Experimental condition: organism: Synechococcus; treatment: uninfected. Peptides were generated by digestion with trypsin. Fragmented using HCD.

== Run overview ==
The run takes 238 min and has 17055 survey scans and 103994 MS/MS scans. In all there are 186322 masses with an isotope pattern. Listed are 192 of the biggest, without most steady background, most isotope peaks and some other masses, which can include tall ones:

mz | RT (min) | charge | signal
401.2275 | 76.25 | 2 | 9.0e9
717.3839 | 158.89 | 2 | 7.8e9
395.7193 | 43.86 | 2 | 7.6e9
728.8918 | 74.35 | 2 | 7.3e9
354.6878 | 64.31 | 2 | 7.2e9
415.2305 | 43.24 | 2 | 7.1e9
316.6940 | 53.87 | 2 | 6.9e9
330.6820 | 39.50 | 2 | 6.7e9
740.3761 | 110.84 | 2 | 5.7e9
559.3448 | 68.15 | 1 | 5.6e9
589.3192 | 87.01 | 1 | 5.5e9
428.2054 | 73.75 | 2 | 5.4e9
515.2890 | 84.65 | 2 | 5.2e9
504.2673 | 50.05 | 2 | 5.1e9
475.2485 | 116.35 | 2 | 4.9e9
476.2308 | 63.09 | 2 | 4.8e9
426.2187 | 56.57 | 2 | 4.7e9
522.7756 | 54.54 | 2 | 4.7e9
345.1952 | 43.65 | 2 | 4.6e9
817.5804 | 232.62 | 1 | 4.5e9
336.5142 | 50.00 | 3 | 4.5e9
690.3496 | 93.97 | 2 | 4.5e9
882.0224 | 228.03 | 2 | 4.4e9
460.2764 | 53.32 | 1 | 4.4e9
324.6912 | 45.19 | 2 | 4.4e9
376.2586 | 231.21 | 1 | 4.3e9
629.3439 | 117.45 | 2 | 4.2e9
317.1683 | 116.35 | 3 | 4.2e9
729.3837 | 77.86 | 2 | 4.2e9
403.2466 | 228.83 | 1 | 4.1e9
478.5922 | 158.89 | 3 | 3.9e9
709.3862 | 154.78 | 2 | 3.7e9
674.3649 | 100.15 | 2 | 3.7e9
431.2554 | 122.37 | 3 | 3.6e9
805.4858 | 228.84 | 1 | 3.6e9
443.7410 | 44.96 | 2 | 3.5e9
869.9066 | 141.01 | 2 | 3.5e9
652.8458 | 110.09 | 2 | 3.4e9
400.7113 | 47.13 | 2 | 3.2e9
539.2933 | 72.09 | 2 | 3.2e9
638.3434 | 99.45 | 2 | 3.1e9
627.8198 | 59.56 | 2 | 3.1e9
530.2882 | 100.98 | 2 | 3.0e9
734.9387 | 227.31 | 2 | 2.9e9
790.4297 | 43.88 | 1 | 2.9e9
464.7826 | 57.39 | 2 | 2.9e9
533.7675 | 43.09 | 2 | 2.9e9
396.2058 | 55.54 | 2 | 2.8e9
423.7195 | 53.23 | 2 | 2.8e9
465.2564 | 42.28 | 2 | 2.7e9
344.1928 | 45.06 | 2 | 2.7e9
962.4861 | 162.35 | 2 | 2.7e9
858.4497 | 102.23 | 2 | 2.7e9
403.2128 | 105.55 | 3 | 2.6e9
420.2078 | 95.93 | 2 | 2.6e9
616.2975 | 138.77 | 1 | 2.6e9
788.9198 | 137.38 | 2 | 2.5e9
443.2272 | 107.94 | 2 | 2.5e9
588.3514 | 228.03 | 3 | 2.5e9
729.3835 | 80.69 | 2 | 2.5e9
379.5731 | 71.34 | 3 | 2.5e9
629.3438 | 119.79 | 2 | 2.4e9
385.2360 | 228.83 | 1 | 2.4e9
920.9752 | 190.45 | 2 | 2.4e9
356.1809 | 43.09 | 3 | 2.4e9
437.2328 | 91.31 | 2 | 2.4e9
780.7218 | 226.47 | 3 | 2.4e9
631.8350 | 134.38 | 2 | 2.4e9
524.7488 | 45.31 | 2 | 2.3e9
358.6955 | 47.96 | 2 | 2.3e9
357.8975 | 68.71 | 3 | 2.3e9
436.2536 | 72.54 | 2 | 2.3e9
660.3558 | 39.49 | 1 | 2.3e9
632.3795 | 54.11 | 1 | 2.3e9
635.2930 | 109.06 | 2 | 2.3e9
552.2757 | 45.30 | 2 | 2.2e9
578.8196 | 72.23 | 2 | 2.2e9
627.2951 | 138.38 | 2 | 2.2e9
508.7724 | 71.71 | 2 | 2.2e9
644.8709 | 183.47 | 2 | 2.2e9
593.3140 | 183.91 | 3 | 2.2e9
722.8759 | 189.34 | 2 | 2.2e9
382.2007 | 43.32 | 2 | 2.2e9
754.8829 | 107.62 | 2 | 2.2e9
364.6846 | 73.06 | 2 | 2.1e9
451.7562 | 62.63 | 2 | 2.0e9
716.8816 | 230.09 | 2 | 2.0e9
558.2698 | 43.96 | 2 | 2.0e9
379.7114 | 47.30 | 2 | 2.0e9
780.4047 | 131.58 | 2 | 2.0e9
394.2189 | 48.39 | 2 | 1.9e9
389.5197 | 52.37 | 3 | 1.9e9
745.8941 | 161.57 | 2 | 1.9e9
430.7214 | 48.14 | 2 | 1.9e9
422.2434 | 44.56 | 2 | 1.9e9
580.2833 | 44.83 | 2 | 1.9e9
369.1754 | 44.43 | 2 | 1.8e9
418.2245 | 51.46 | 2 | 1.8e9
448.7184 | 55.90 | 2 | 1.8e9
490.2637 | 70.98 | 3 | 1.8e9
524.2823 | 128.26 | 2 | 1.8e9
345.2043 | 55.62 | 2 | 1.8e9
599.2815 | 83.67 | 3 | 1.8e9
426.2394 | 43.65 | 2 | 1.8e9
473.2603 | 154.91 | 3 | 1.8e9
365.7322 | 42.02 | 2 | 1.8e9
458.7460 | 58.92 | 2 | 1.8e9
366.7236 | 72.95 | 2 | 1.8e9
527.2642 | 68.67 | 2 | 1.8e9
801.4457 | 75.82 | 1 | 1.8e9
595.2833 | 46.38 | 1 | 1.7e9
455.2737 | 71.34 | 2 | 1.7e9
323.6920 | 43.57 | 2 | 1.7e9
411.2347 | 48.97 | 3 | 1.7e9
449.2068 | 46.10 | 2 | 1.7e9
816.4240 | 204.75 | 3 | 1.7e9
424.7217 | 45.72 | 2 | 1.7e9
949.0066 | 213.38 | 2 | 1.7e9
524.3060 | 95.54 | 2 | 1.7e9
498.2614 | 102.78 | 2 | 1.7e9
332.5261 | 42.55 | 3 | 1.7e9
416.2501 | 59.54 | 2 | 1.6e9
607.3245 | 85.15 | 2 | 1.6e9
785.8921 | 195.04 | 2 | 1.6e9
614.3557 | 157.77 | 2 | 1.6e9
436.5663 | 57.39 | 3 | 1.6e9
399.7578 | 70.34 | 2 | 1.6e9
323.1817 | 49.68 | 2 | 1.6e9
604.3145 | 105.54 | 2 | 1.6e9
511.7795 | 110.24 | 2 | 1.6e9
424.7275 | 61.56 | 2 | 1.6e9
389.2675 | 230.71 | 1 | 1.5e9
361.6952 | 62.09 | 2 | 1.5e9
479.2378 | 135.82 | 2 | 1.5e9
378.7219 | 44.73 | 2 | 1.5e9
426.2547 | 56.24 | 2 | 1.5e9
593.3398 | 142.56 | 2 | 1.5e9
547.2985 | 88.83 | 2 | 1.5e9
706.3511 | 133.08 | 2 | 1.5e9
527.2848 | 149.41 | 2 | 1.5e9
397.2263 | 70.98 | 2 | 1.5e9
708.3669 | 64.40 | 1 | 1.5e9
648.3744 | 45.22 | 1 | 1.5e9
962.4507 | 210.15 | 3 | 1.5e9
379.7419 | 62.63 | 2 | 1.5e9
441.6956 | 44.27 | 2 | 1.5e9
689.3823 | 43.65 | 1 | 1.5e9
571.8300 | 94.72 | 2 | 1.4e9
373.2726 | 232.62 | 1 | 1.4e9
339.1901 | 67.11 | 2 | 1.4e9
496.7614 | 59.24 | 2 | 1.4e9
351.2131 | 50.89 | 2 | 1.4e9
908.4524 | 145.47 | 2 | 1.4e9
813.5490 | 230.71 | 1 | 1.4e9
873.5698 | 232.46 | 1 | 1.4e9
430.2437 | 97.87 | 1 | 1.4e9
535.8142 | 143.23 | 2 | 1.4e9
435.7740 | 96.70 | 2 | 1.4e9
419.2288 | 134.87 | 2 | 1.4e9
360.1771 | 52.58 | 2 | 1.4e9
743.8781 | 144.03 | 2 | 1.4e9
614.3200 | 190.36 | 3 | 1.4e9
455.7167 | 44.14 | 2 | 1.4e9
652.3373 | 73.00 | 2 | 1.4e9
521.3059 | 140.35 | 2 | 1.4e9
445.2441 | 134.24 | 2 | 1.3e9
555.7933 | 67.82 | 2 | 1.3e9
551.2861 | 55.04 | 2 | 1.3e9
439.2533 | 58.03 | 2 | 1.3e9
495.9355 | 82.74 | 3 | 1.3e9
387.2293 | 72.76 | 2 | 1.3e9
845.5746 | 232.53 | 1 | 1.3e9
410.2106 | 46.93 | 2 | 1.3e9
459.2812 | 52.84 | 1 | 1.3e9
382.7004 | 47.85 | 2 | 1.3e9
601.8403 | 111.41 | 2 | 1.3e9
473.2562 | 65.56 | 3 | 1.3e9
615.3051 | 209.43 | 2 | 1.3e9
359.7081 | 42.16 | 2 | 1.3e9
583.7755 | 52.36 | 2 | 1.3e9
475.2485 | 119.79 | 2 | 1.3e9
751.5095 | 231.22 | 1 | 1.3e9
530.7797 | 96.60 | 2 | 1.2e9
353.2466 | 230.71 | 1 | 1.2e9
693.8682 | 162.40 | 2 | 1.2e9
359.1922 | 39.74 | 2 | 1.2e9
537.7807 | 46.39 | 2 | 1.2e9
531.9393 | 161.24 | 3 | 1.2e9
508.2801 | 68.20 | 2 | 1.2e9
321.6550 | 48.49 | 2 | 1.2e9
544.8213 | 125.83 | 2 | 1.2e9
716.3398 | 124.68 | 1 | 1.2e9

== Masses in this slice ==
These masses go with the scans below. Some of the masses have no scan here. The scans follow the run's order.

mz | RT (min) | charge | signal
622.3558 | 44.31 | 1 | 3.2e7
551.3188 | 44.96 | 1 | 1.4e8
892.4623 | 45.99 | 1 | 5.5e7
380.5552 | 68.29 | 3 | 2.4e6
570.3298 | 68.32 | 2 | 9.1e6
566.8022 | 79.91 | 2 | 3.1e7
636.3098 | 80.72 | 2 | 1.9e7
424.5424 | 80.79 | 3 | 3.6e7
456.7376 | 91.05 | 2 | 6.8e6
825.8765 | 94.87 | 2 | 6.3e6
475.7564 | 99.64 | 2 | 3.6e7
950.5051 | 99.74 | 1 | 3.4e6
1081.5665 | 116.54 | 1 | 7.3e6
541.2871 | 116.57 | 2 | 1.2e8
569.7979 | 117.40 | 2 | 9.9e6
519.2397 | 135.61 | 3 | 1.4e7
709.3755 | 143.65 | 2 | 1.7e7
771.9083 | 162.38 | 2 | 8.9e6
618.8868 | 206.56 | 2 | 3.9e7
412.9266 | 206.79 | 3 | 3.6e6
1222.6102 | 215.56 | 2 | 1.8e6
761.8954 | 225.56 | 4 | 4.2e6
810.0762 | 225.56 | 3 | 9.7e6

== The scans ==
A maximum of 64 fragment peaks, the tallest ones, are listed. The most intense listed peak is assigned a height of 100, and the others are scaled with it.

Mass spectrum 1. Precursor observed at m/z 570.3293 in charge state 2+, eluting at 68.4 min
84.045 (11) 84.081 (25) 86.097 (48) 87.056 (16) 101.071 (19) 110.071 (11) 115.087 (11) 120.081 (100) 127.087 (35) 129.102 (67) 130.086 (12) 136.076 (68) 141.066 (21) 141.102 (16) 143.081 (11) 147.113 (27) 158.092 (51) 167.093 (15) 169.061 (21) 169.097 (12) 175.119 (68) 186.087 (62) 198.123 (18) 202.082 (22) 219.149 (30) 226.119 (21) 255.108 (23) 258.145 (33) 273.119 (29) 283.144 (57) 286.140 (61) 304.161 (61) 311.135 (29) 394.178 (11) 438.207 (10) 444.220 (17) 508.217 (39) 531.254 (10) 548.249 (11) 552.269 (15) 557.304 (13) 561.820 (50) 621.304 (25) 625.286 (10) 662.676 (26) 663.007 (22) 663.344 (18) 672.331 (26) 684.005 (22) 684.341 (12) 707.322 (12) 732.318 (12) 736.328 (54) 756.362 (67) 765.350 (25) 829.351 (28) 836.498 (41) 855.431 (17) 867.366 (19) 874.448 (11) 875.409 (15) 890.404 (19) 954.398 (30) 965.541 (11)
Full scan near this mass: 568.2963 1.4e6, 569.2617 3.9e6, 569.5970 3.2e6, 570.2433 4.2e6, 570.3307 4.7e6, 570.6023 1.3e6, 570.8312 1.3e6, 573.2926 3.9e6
Candidate: RLQPLVEER 0.90
Ions assigned: {"y1": 175.119, "y2": 304.161, "b7": 836.498, "b8": 965.541, "y1-NH3": 158.092, "precursor-NH3++": 561.820, "imm. E-H2O": 84.045, "imm. L/I": 86.097, "imm. Q": 101.071}
Another precursor seems to contribute: ANSMDIAM[+15.9949]DR [z=2] - b2 186.087, b3 273.119, y4 508.217, y5 621.304, y6 736.328, y7 867.366, y8 954.398

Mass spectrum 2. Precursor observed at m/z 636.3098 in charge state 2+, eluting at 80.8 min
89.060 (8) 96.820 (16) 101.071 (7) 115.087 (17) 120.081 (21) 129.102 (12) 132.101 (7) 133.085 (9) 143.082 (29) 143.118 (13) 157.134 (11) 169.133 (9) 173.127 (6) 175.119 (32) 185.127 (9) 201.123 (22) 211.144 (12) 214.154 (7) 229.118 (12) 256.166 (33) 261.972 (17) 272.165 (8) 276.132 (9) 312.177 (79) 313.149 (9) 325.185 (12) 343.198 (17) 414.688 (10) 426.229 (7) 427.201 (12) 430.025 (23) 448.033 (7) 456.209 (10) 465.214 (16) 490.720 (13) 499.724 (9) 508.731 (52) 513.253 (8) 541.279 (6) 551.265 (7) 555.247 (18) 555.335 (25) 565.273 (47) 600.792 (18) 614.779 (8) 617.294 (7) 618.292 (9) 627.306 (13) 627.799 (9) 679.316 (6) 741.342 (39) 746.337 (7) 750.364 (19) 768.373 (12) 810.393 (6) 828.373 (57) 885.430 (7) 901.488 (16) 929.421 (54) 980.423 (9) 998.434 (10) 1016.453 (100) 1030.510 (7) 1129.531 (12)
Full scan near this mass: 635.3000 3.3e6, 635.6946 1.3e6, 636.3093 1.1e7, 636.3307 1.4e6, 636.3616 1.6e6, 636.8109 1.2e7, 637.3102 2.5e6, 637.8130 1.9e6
Candidate: AAISTSWQDHR 0.99
Ions assigned: {"y1": 175.119, "y2": 312.177, "y3": 427.201, "y5": 741.342, "y6": 828.373, "y6++": 414.688, "y7": 929.421, "y7++": 465.214, "y8": 1016.453, "y8++": 508.731, "y9": 1129.531, "y9++": 565.273, "y10++": 600.792, "b2": 143.082, "b3": 256.166, "b4": 343.198, "y7-H2O++": 456.209, "y8-H2O": 998.434, "y8-H2O++": 499.724, "b4-H2O": 325.185, "a2": 115.087, "precursor-H2O++": 627.306, "precursor-NH3++": 627.799, "AI-CO internal": 157.134, "IS-CO internal": 173.127, "AI internal": 185.127, "IS internal": 201.123, "imm. Q": 101.071}

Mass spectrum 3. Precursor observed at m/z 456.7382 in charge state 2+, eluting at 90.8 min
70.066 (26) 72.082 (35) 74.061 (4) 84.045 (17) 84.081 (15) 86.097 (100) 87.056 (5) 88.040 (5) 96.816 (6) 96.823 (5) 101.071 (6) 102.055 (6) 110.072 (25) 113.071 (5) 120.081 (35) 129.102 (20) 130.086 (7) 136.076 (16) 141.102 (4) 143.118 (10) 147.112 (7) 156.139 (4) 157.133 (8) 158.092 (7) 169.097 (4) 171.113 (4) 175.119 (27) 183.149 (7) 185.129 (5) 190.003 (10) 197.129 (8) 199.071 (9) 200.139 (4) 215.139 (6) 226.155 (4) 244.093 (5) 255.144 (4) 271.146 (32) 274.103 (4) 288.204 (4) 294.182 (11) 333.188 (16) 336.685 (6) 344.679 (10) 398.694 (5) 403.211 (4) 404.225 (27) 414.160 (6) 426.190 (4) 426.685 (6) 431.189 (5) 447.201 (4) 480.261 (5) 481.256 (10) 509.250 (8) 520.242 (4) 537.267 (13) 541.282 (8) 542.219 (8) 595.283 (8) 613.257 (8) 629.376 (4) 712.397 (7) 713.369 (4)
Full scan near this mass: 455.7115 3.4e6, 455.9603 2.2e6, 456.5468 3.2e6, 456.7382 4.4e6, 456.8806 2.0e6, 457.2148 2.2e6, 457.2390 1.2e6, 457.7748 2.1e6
Candidate: [-17.0265]-QLFHAGTR 0.99
Ions assigned: {"y1": 175.119, "y3": 333.188, "y4": 404.225, "y5": 541.282, "y5++": 271.146, "y6++": 344.679, "b4": 509.250, "y1-NH3": 158.092, "a1": 84.045, "a2": 197.129, "a4": 481.256, "imm. T": 74.061, "imm. L/I": 86.097, "imm. Q": 101.071, "imm. H": 110.072, "imm. F": 120.081}

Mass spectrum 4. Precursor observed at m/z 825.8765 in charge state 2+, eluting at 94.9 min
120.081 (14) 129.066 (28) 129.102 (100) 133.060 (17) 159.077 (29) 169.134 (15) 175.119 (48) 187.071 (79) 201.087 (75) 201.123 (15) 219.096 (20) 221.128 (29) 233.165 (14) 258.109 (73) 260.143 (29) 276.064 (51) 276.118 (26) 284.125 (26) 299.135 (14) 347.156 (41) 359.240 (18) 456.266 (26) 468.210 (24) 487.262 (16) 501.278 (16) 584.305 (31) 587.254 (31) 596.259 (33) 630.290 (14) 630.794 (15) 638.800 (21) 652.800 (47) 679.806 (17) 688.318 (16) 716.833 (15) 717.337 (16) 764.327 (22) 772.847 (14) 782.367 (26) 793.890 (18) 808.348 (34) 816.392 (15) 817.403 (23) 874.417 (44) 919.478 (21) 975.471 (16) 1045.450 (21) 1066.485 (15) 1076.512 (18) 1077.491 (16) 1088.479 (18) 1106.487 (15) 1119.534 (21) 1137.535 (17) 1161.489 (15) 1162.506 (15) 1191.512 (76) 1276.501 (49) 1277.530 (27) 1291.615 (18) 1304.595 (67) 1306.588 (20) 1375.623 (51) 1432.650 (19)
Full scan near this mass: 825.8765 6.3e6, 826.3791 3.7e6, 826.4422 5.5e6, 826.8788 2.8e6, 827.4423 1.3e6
Candidate: KMPVTTGDC[+57.0215]SNIAGEA 0.90
Ions assigned: {"y2": 219.096, "y3": 276.118, "y4": 347.156, "b2": 260.143, "b4": 456.266, "b11": 1191.512, "b11++": 596.259, "b12": 1304.595, "b12++": 652.800, "b13": 1375.623, "b13++": 688.318, "b14": 1432.650, "b14++": 716.833, "y2-H2O": 201.087, "y3-H2O": 258.109, "y13-NH3": 1277.530, "b11-H2O++": 587.254, "b13-NH3++": 679.806, "b15-NH3++": 772.847, "b14++ 13C": 717.337}

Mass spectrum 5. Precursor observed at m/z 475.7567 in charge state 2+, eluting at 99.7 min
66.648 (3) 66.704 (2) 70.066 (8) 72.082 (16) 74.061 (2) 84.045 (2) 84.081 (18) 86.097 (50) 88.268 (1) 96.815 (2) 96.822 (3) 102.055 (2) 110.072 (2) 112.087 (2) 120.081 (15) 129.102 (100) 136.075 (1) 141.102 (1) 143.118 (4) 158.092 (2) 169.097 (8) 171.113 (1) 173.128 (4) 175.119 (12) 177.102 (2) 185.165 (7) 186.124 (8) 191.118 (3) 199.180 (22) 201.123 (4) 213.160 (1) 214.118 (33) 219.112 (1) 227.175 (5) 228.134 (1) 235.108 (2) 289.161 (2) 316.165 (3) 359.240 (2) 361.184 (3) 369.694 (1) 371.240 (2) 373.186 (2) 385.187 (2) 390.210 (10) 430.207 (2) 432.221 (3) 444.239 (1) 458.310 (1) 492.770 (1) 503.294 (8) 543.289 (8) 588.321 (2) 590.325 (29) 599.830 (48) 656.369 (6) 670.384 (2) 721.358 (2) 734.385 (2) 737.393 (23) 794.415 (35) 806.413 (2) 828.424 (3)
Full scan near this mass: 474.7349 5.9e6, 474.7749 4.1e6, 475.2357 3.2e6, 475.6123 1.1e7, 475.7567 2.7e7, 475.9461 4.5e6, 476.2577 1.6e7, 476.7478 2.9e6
Candidate: [+57.0215]-VGFSITNR 0.85
Ions assigned: {"y1": 175.119, "y2": 289.161, "y3": 390.210, "y4": 503.294, "y5": 590.325, "y6": 737.393, "y7": 794.415, "b2": 214.118, "b3": 361.184, "y1-NH3": 158.092, "y3-NH3": 373.186, "b4-H2O": 430.207, "b5-H2O": 543.289, "a1": 129.102, "a2": 186.124, "SI-CO internal": 173.128, "SI internal": 201.123, "FS internal": 235.108, "imm. V": 72.082, "imm. T": 74.061, "imm. L/I": 86.097, "imm. R-NH3": 112.087, "imm. F": 120.081}

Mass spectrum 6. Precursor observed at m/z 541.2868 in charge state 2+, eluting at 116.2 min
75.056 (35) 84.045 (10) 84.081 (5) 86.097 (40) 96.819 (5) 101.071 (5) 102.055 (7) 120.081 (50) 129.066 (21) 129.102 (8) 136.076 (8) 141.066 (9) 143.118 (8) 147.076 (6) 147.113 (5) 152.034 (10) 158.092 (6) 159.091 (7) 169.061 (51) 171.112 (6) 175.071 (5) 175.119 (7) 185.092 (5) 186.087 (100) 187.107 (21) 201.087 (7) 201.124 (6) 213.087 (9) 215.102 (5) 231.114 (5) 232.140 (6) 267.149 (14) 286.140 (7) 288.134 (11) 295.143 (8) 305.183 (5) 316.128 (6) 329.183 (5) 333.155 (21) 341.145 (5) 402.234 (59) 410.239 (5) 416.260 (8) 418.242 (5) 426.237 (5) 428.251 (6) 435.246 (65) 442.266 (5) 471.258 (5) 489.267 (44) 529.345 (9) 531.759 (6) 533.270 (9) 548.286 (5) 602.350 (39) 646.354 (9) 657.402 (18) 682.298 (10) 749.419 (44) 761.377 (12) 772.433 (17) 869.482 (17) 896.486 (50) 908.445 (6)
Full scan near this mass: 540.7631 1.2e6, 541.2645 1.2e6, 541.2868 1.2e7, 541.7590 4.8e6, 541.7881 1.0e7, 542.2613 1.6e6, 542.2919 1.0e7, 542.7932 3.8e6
Candidate: GQFFISPGTK 0.99
Ions assigned: {"y1": 147.113, "y3": 305.183, "y4": 402.234, "y5": 489.267, "y6": 602.350, "y7": 749.419, "y8": 896.486, "b2": 186.087, "b3": 333.155, "y1-H2O": 129.102, "y5-H2O": 471.258, "b2-NH3": 169.061, "b3-NH3": 316.128, "a2": 158.092, "SP internal": 185.092, "IS internal": 201.124, "FF-CO internal": 267.149, "FF internal": 295.143, "imm. Q-NH3": 84.045, "imm. K-NH3": 84.081, "imm. L/I": 86.097, "imm. Q": 101.071, "imm. F": 120.081}

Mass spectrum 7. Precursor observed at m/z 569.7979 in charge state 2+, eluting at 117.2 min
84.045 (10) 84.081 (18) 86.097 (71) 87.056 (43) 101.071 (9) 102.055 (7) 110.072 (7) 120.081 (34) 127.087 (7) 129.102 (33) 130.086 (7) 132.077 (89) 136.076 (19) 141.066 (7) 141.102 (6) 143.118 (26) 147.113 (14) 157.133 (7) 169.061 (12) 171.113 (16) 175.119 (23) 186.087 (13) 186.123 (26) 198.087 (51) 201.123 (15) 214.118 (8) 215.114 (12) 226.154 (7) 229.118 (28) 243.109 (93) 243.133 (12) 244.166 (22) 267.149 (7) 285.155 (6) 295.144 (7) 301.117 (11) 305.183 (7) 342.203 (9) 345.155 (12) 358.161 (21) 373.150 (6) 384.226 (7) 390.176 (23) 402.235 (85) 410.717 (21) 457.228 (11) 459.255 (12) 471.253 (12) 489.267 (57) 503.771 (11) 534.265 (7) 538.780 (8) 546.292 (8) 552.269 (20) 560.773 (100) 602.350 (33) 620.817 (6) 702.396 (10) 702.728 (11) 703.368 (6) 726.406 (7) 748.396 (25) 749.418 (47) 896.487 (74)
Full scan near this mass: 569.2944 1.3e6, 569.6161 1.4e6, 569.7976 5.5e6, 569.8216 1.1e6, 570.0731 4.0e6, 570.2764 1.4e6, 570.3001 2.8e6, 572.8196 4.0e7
Against scan 6, the neutral mass is about 57.02 Da heavier. Shared peaks include that scan's y1, y3, y4, y5, y6, y7 and y8. Moved by the same mass: scan 6's b2 to 243.109, b3 to 390.176.
Candidate: [+57.0215]-GQFFISPGTK 0.70
Ions assigned: {"y1": 147.113, "y3": 305.183, "y4": 402.235, "y5": 489.267, "y6": 602.350, "y7": 749.418, "y8": 896.487, "b2": 243.109, "b3": 390.176, "y1-H2O": 129.102, "y1-NH3": 130.086, "y4-H2O": 384.226, "y5-H2O": 471.253, "y9-H2O++": 503.771, "b3-NH3": 373.150, "a1": 87.056, "a2": 215.114, "IS internal": 201.123, "FF-CO internal": 267.149, "FF internal": 295.144, "imm. Q-NH3": 84.045, "imm. K-NH3": 84.081, "imm. L/I": 86.097, "imm. Q": 101.071, "imm. F": 120.081}

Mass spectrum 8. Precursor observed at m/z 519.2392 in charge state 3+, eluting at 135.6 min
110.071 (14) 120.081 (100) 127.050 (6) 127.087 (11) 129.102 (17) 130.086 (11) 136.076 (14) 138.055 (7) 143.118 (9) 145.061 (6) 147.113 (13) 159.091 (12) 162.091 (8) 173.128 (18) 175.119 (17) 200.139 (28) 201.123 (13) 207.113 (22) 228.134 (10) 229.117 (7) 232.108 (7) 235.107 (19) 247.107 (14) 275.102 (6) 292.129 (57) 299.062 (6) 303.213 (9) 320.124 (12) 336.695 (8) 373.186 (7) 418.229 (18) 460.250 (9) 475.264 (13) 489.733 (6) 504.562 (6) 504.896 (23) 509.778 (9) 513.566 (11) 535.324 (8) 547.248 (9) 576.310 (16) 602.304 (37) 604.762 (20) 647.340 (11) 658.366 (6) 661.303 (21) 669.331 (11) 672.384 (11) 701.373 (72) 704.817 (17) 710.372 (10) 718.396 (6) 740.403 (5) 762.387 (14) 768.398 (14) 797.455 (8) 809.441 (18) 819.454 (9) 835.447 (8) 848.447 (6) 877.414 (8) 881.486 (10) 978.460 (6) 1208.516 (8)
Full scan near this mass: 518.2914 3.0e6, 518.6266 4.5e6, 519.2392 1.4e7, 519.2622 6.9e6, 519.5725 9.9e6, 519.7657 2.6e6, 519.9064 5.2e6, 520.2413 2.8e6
Candidate: FSIDDTDWTGDRK 0.99
Ions assigned: {"y1": 147.113, "y2": 303.213, "y4": 475.264, "y5": 576.310, "y6": 762.387, "y7": 877.414, "y8": 978.460, "y8++": 489.733, "y9++": 547.248, "y10": 1208.516, "y10++": 604.762, "y11++": 661.303, "y12++": 704.817, "b2": 235.107, "y1-H2O": 129.102, "y1-NH3": 130.086, "y6-NH3++": 373.186, "a2": 207.113, "precursor-NH3+++": 513.566, "imm. F": 120.081, "imm. W": 159.091}
Another precursor seems to contribute: SGRPVDGVIHFAGLK [z=3] - b2 145.061, y5 535.324, b7 669.331, y6 672.384, b8 768.398, b9 881.486

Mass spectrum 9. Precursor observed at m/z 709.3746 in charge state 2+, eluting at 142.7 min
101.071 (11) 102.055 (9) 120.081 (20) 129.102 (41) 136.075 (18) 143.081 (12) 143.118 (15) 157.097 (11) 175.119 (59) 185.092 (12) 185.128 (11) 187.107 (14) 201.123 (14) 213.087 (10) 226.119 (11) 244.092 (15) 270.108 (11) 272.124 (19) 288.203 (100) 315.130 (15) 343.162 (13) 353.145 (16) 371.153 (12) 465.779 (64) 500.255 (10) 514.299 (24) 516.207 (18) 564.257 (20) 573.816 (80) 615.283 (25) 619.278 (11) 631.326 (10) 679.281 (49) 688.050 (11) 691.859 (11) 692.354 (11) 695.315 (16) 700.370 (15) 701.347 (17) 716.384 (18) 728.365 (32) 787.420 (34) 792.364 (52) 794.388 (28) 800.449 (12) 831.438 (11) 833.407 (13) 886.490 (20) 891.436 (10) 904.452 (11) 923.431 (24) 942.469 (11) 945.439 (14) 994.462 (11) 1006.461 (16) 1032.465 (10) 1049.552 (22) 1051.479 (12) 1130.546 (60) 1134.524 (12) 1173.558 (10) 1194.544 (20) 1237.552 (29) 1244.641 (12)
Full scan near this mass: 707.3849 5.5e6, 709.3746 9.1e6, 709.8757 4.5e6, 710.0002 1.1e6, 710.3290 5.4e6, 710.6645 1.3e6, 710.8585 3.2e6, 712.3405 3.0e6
Candidate: GVDTDLFRPELR 0.98
Ions assigned: {"y1": 175.119, "y2": 288.203, "y4": 514.299, "y7++": 465.779, "y9++": 573.816, "y10++": 631.326, "b2": 157.097, "b3": 272.124, "b8": 904.452, "b10": 1130.546, "a2": 129.102, "precursor-H2O++": 700.370, "imm. E": 102.055, "imm. F": 120.081}
Another precursor seems to contribute: YRDM[+15.9949]LVEAGADVLDNQM[+15.9949]R [z=3] - y4 564.257, y5 679.281, b5 695.315, y6 792.364, b6 794.388, y7 891.436, b7 923.431, b8 994.462, y8 1006.461, y10 1134.524, b11 1237.552

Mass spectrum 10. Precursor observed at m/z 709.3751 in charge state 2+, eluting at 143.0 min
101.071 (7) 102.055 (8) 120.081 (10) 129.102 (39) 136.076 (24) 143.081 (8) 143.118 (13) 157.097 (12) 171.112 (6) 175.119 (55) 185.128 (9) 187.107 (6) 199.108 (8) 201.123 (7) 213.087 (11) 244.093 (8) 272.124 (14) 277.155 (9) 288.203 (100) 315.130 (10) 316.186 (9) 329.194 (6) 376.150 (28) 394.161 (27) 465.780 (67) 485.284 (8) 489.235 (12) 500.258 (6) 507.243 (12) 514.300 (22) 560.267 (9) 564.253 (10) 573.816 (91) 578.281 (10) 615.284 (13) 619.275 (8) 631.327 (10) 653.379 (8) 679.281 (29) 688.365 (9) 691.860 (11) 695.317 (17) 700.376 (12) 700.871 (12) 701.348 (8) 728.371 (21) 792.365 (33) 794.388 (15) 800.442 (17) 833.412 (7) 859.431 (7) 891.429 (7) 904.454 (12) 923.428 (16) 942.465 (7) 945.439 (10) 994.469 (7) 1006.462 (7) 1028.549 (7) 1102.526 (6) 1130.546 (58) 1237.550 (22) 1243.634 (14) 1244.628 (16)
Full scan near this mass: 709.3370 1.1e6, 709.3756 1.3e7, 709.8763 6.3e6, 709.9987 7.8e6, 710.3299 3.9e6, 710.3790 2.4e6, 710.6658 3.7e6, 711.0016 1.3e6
Same precursor as scan 9 and at about the same time. Shared peaks include scan 9's b8, b10, y1, y2, y4, y7++, y9++ and y10++.
Candidate: GVDTDLFRPELR 0.99
Ions assigned: {"y1": 175.119, "y2": 288.203, "y4": 514.300, "y7++": 465.780, "y9++": 573.816, "y10++": 631.327, "b2": 157.097, "b3": 272.124, "b8": 904.454, "b10": 1130.546, "b11": 1243.634, "y5-NH3": 653.379, "y6-NH3": 800.442, "y8-NH3": 1028.549, "y10-NH3": 1244.628, "a2": 129.102, "precursor-H2O++": 700.376, "precursor-NH3++": 700.871, "imm. E": 102.055, "imm. F": 120.081}

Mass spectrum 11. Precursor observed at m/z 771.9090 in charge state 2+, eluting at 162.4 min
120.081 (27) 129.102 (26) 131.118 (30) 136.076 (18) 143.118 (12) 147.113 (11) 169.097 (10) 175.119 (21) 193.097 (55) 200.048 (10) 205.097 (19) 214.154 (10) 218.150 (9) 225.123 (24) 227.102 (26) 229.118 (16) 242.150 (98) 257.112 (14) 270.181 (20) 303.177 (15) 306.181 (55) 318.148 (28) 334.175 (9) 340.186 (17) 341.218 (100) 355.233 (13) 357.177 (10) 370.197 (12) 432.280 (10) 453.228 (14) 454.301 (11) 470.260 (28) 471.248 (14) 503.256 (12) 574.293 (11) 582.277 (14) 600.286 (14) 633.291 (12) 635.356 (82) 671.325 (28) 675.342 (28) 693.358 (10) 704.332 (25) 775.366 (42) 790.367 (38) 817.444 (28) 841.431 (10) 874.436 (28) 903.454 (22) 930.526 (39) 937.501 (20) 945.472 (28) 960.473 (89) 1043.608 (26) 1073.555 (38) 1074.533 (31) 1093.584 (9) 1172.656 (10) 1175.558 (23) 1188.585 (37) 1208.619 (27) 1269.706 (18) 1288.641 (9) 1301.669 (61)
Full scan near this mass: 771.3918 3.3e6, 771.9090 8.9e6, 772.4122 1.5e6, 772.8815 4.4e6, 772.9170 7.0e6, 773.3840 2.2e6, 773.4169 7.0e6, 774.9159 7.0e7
Candidate: LQLDLGLDTAAEQR 0.99
Ions assigned: {"y1": 175.119, "y2": 303.177, "y4": 503.256, "y5": 574.293, "y6": 675.342, "y7": 790.367, "y8": 903.454, "y9": 960.473, "y10": 1073.555, "y11": 1188.585, "y12": 1301.669, "b2": 242.150, "b3": 355.233, "b4": 470.260, "b2-NH3": 225.123, "b11-H2O": 1093.584, "a2": 214.154, "QLD internal": 357.177}

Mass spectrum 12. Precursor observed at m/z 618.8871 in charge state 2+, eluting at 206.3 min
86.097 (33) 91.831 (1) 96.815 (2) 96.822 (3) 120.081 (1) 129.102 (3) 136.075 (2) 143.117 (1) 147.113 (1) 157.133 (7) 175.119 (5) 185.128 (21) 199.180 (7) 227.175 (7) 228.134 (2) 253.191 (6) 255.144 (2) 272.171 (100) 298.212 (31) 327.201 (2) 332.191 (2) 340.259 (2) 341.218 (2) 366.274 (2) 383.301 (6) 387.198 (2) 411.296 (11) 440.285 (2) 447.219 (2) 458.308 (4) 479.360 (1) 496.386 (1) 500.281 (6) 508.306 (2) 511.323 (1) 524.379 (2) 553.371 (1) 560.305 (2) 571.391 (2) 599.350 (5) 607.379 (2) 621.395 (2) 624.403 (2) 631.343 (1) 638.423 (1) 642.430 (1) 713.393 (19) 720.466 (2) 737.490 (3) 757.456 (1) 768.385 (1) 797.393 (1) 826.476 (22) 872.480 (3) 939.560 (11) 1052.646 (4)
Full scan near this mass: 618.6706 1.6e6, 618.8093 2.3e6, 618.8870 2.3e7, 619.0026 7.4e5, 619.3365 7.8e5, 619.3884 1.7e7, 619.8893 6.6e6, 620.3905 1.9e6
Candidate: LALLLNVIDPR 0.99
Ions assigned: {"y1": 175.119, "y2": 272.171, "y3": 387.198, "y4": 500.281, "y5": 599.350, "y6": 713.393, "y7": 826.476, "y8": 939.560, "y9": 1052.646, "b2": 185.128, "b3": 298.212, "b4": 411.296, "b5": 524.379, "b6": 638.423, "b7": 737.490, "y2-NH3": 255.144, "b6-NH3": 621.395, "b7-NH3": 720.466, "a2": 157.133, "a4": 383.301, "a5": 496.386, "LL-CO internal": 199.180, "LL internal": 227.175, "LN internal": 228.134, "LNV internal": 327.201, "LLL internal": 340.259, "LLN internal": 341.218, "LLNV internal": 440.285, "imm. L/I": 86.097}

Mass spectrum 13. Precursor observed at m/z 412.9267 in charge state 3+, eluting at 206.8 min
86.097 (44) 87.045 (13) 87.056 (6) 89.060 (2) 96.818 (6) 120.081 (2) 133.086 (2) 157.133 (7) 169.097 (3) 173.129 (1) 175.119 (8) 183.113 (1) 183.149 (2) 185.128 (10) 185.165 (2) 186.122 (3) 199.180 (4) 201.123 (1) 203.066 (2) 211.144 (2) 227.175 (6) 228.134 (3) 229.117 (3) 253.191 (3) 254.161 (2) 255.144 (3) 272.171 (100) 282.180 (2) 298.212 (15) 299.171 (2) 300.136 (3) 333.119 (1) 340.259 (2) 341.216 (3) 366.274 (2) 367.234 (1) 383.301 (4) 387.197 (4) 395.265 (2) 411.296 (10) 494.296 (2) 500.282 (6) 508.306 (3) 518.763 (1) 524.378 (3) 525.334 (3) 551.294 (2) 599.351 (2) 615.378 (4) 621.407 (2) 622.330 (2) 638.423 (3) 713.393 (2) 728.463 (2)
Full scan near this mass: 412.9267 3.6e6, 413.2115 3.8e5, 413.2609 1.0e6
The same neutral mass as scan 12, in a different charge state. Recurring here: that scan's b5, b6, y1, y2, y3, y4, y5 and y6.
Candidate: LALLLNVIDPR 0.99
Ions assigned: {"y1": 175.119, "y2": 272.171, "y3": 387.197, "y4": 500.282, "y5": 599.351, "y6": 713.393, "b2": 185.128, "b3": 298.212, "b4": 411.296, "b5": 524.378, "b6": 638.423, "y2-H2O": 254.161, "y2-NH3": 255.144, "a2": 157.133, "a4": 383.301, "LL-CO internal": 199.180, "ID-CO internal": 201.123, "LL internal": 227.175, "LN internal": 228.134, "ID internal": 229.117, "LLL internal": 340.259, "LLN internal": 341.216, "imm. L/I": 86.097, "imm. N": 87.056}

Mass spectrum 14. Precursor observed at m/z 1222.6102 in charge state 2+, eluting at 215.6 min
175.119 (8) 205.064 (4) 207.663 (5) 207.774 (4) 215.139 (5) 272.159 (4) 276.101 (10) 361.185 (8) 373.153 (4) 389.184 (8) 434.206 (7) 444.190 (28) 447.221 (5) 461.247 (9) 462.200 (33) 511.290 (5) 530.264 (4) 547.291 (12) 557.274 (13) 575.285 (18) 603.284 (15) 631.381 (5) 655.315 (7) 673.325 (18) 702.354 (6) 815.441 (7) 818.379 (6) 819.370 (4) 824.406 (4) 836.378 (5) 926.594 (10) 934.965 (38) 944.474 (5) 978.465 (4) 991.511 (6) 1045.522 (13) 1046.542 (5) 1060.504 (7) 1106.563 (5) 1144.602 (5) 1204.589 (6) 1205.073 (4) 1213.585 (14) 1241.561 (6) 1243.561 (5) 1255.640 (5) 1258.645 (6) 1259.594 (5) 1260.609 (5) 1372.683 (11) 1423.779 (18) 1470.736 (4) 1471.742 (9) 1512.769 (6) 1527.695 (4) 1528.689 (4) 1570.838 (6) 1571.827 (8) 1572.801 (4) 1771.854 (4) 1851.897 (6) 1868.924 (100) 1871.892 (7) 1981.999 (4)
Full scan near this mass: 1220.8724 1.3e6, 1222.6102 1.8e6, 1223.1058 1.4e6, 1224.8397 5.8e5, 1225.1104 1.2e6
Candidate: SVM[+15.9949]GAIPGGWVNNVTELVNQGER selected as M+1 0.99
Ions assigned: {"y1": 175.119, "y3": 361.185, "y5": 603.284, "y6": 702.354, "y7": 815.441, "y8": 944.474, "y9": 1045.522, "y10": 1144.602, "y11": 1258.645, "y12": 1372.683, "y13": 1471.742, "y16": 1771.854, "y17": 1868.924, "y17++": 934.965, "y18": 1981.999, "y18++": 991.511, "b5": 462.200, "b6": 575.285, "y17-NH3": 1851.897, "y20-H2O++": 1046.542, "b4-H2O": 373.153, "b5-H2O": 444.190, "b6-CH4SO": 511.290, "b6-H2O": 557.274, "a5": 434.206, "a6": 547.291, "precursor-NH3++": 1213.585, "M[+15.9949]G internal": 205.064, "M[+15.9949]GA internal": 276.101, "M[+15.9949]GAI internal": 389.184}

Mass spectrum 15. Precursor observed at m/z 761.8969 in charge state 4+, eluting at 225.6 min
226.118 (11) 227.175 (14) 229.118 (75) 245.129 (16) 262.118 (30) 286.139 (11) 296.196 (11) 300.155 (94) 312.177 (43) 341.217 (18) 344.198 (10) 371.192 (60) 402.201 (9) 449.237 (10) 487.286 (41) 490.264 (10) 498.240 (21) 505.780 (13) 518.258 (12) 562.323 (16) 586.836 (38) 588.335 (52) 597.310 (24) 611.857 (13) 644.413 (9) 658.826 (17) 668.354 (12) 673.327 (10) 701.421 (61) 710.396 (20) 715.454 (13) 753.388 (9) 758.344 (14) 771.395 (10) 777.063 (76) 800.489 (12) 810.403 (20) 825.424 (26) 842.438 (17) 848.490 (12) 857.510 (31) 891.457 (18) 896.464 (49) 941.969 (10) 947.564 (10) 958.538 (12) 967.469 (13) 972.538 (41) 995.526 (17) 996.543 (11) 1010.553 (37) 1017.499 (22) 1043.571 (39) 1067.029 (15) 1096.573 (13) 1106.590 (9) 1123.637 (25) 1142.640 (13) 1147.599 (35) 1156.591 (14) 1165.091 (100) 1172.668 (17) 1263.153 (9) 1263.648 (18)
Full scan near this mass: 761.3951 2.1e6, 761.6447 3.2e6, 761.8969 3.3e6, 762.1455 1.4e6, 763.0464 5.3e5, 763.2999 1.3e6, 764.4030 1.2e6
Candidate: DLAAFPVPVVTGLGHEDDLTVADLVADHR selected as M+2 0.99
Ions assigned: {"y2": 312.177, "y4": 498.240, "y5": 597.310, "y6": 710.396, "y7": 825.424, "y8": 896.464, "y9": 995.526, "y10": 1096.573, "y19++": 1017.499, "y20++": 1067.029, "y22++": 1165.091, "y22+++": 777.063, "y24++": 1263.153, "y24+++": 842.438, "y25+++": 891.457, "b2": 229.118, "b3": 300.155, "b4": 371.192, "b5": 518.258, "a5": 490.264, "FP internal": 245.129, "VAD internal": 286.139, "VPV internal": 296.196, "FPV internal": 344.198, "y24++ 13C": 1263.648}

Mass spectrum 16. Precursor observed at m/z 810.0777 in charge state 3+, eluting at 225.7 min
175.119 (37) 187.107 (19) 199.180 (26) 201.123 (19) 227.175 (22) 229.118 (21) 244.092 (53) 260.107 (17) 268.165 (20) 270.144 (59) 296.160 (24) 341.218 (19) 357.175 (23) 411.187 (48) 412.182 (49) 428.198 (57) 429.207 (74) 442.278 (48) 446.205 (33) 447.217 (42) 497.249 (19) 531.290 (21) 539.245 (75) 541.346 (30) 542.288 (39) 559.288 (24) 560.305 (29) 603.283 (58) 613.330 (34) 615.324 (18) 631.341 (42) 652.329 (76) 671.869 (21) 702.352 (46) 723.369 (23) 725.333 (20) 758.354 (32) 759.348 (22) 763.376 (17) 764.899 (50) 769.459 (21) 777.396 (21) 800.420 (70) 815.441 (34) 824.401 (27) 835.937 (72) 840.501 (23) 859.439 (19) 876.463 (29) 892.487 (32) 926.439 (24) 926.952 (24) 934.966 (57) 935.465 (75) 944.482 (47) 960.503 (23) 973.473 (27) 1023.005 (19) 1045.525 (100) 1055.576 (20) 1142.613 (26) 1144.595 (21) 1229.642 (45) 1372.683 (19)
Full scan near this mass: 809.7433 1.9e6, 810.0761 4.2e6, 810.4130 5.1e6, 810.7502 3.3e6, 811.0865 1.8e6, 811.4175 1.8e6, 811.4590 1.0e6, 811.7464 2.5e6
Candidate: SVMGAIPGGWVNNVTELVNQGER selected as M+1 0.99
Ions assigned: {"y1": 175.119, "y5": 603.283, "y6": 702.352, "y7": 815.441, "y8": 944.482, "y9": 1045.525, "y10": 1144.595, "y12": 1372.683, "y17++": 934.966, "b2": 187.107, "b5": 446.205, "b6": 559.288, "b5-H2O": 428.198, "MGA internal": 260.107, "IPG internal": 268.165, "NNVT internal": 429.207, "PGGWV internal": 497.249, "y17++ 13C": 935.465}

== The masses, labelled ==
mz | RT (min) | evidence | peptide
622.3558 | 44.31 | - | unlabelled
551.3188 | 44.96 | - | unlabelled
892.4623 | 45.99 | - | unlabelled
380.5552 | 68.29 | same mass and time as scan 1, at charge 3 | RLQPLVEER
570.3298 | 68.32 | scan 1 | RLQPLVEER
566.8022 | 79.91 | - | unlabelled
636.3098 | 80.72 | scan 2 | AAISTSWQDHR
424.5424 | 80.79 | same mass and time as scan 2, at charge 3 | AAISTSWQDHR
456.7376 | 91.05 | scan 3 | [-17.0265]-QLFHAGTR
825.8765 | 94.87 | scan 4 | KMPVTTGDC[+57.0215]SNIAGEA
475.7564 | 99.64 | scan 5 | [+57.0215]-VGFSITNR
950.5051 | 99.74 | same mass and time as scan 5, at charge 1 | [+57.0215]-VGFSITNR
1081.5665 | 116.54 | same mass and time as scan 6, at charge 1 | GQFFISPGTK
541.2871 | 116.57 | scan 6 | GQFFISPGTK
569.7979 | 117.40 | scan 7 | [+57.0215]-GQFFISPGTK (uncertain)
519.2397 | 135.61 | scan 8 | FSIDDTDWTGDRK
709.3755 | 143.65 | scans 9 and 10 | GVDTDLFRPELR
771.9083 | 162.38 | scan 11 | LQLDLGLDTAAEQR
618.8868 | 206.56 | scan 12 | LALLLNVIDPR
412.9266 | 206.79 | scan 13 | LALLLNVIDPR
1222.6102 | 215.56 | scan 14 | SVM[+15.9949]GAIPGGWVNNVTELVNQGER selected as M+1
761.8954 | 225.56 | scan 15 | DLAAFPVPVVTGLGHEDDLTVADLVADHR selected as M+2
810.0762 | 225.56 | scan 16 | SVMGAIPGGWVNNVTELVNQGER selected as M+1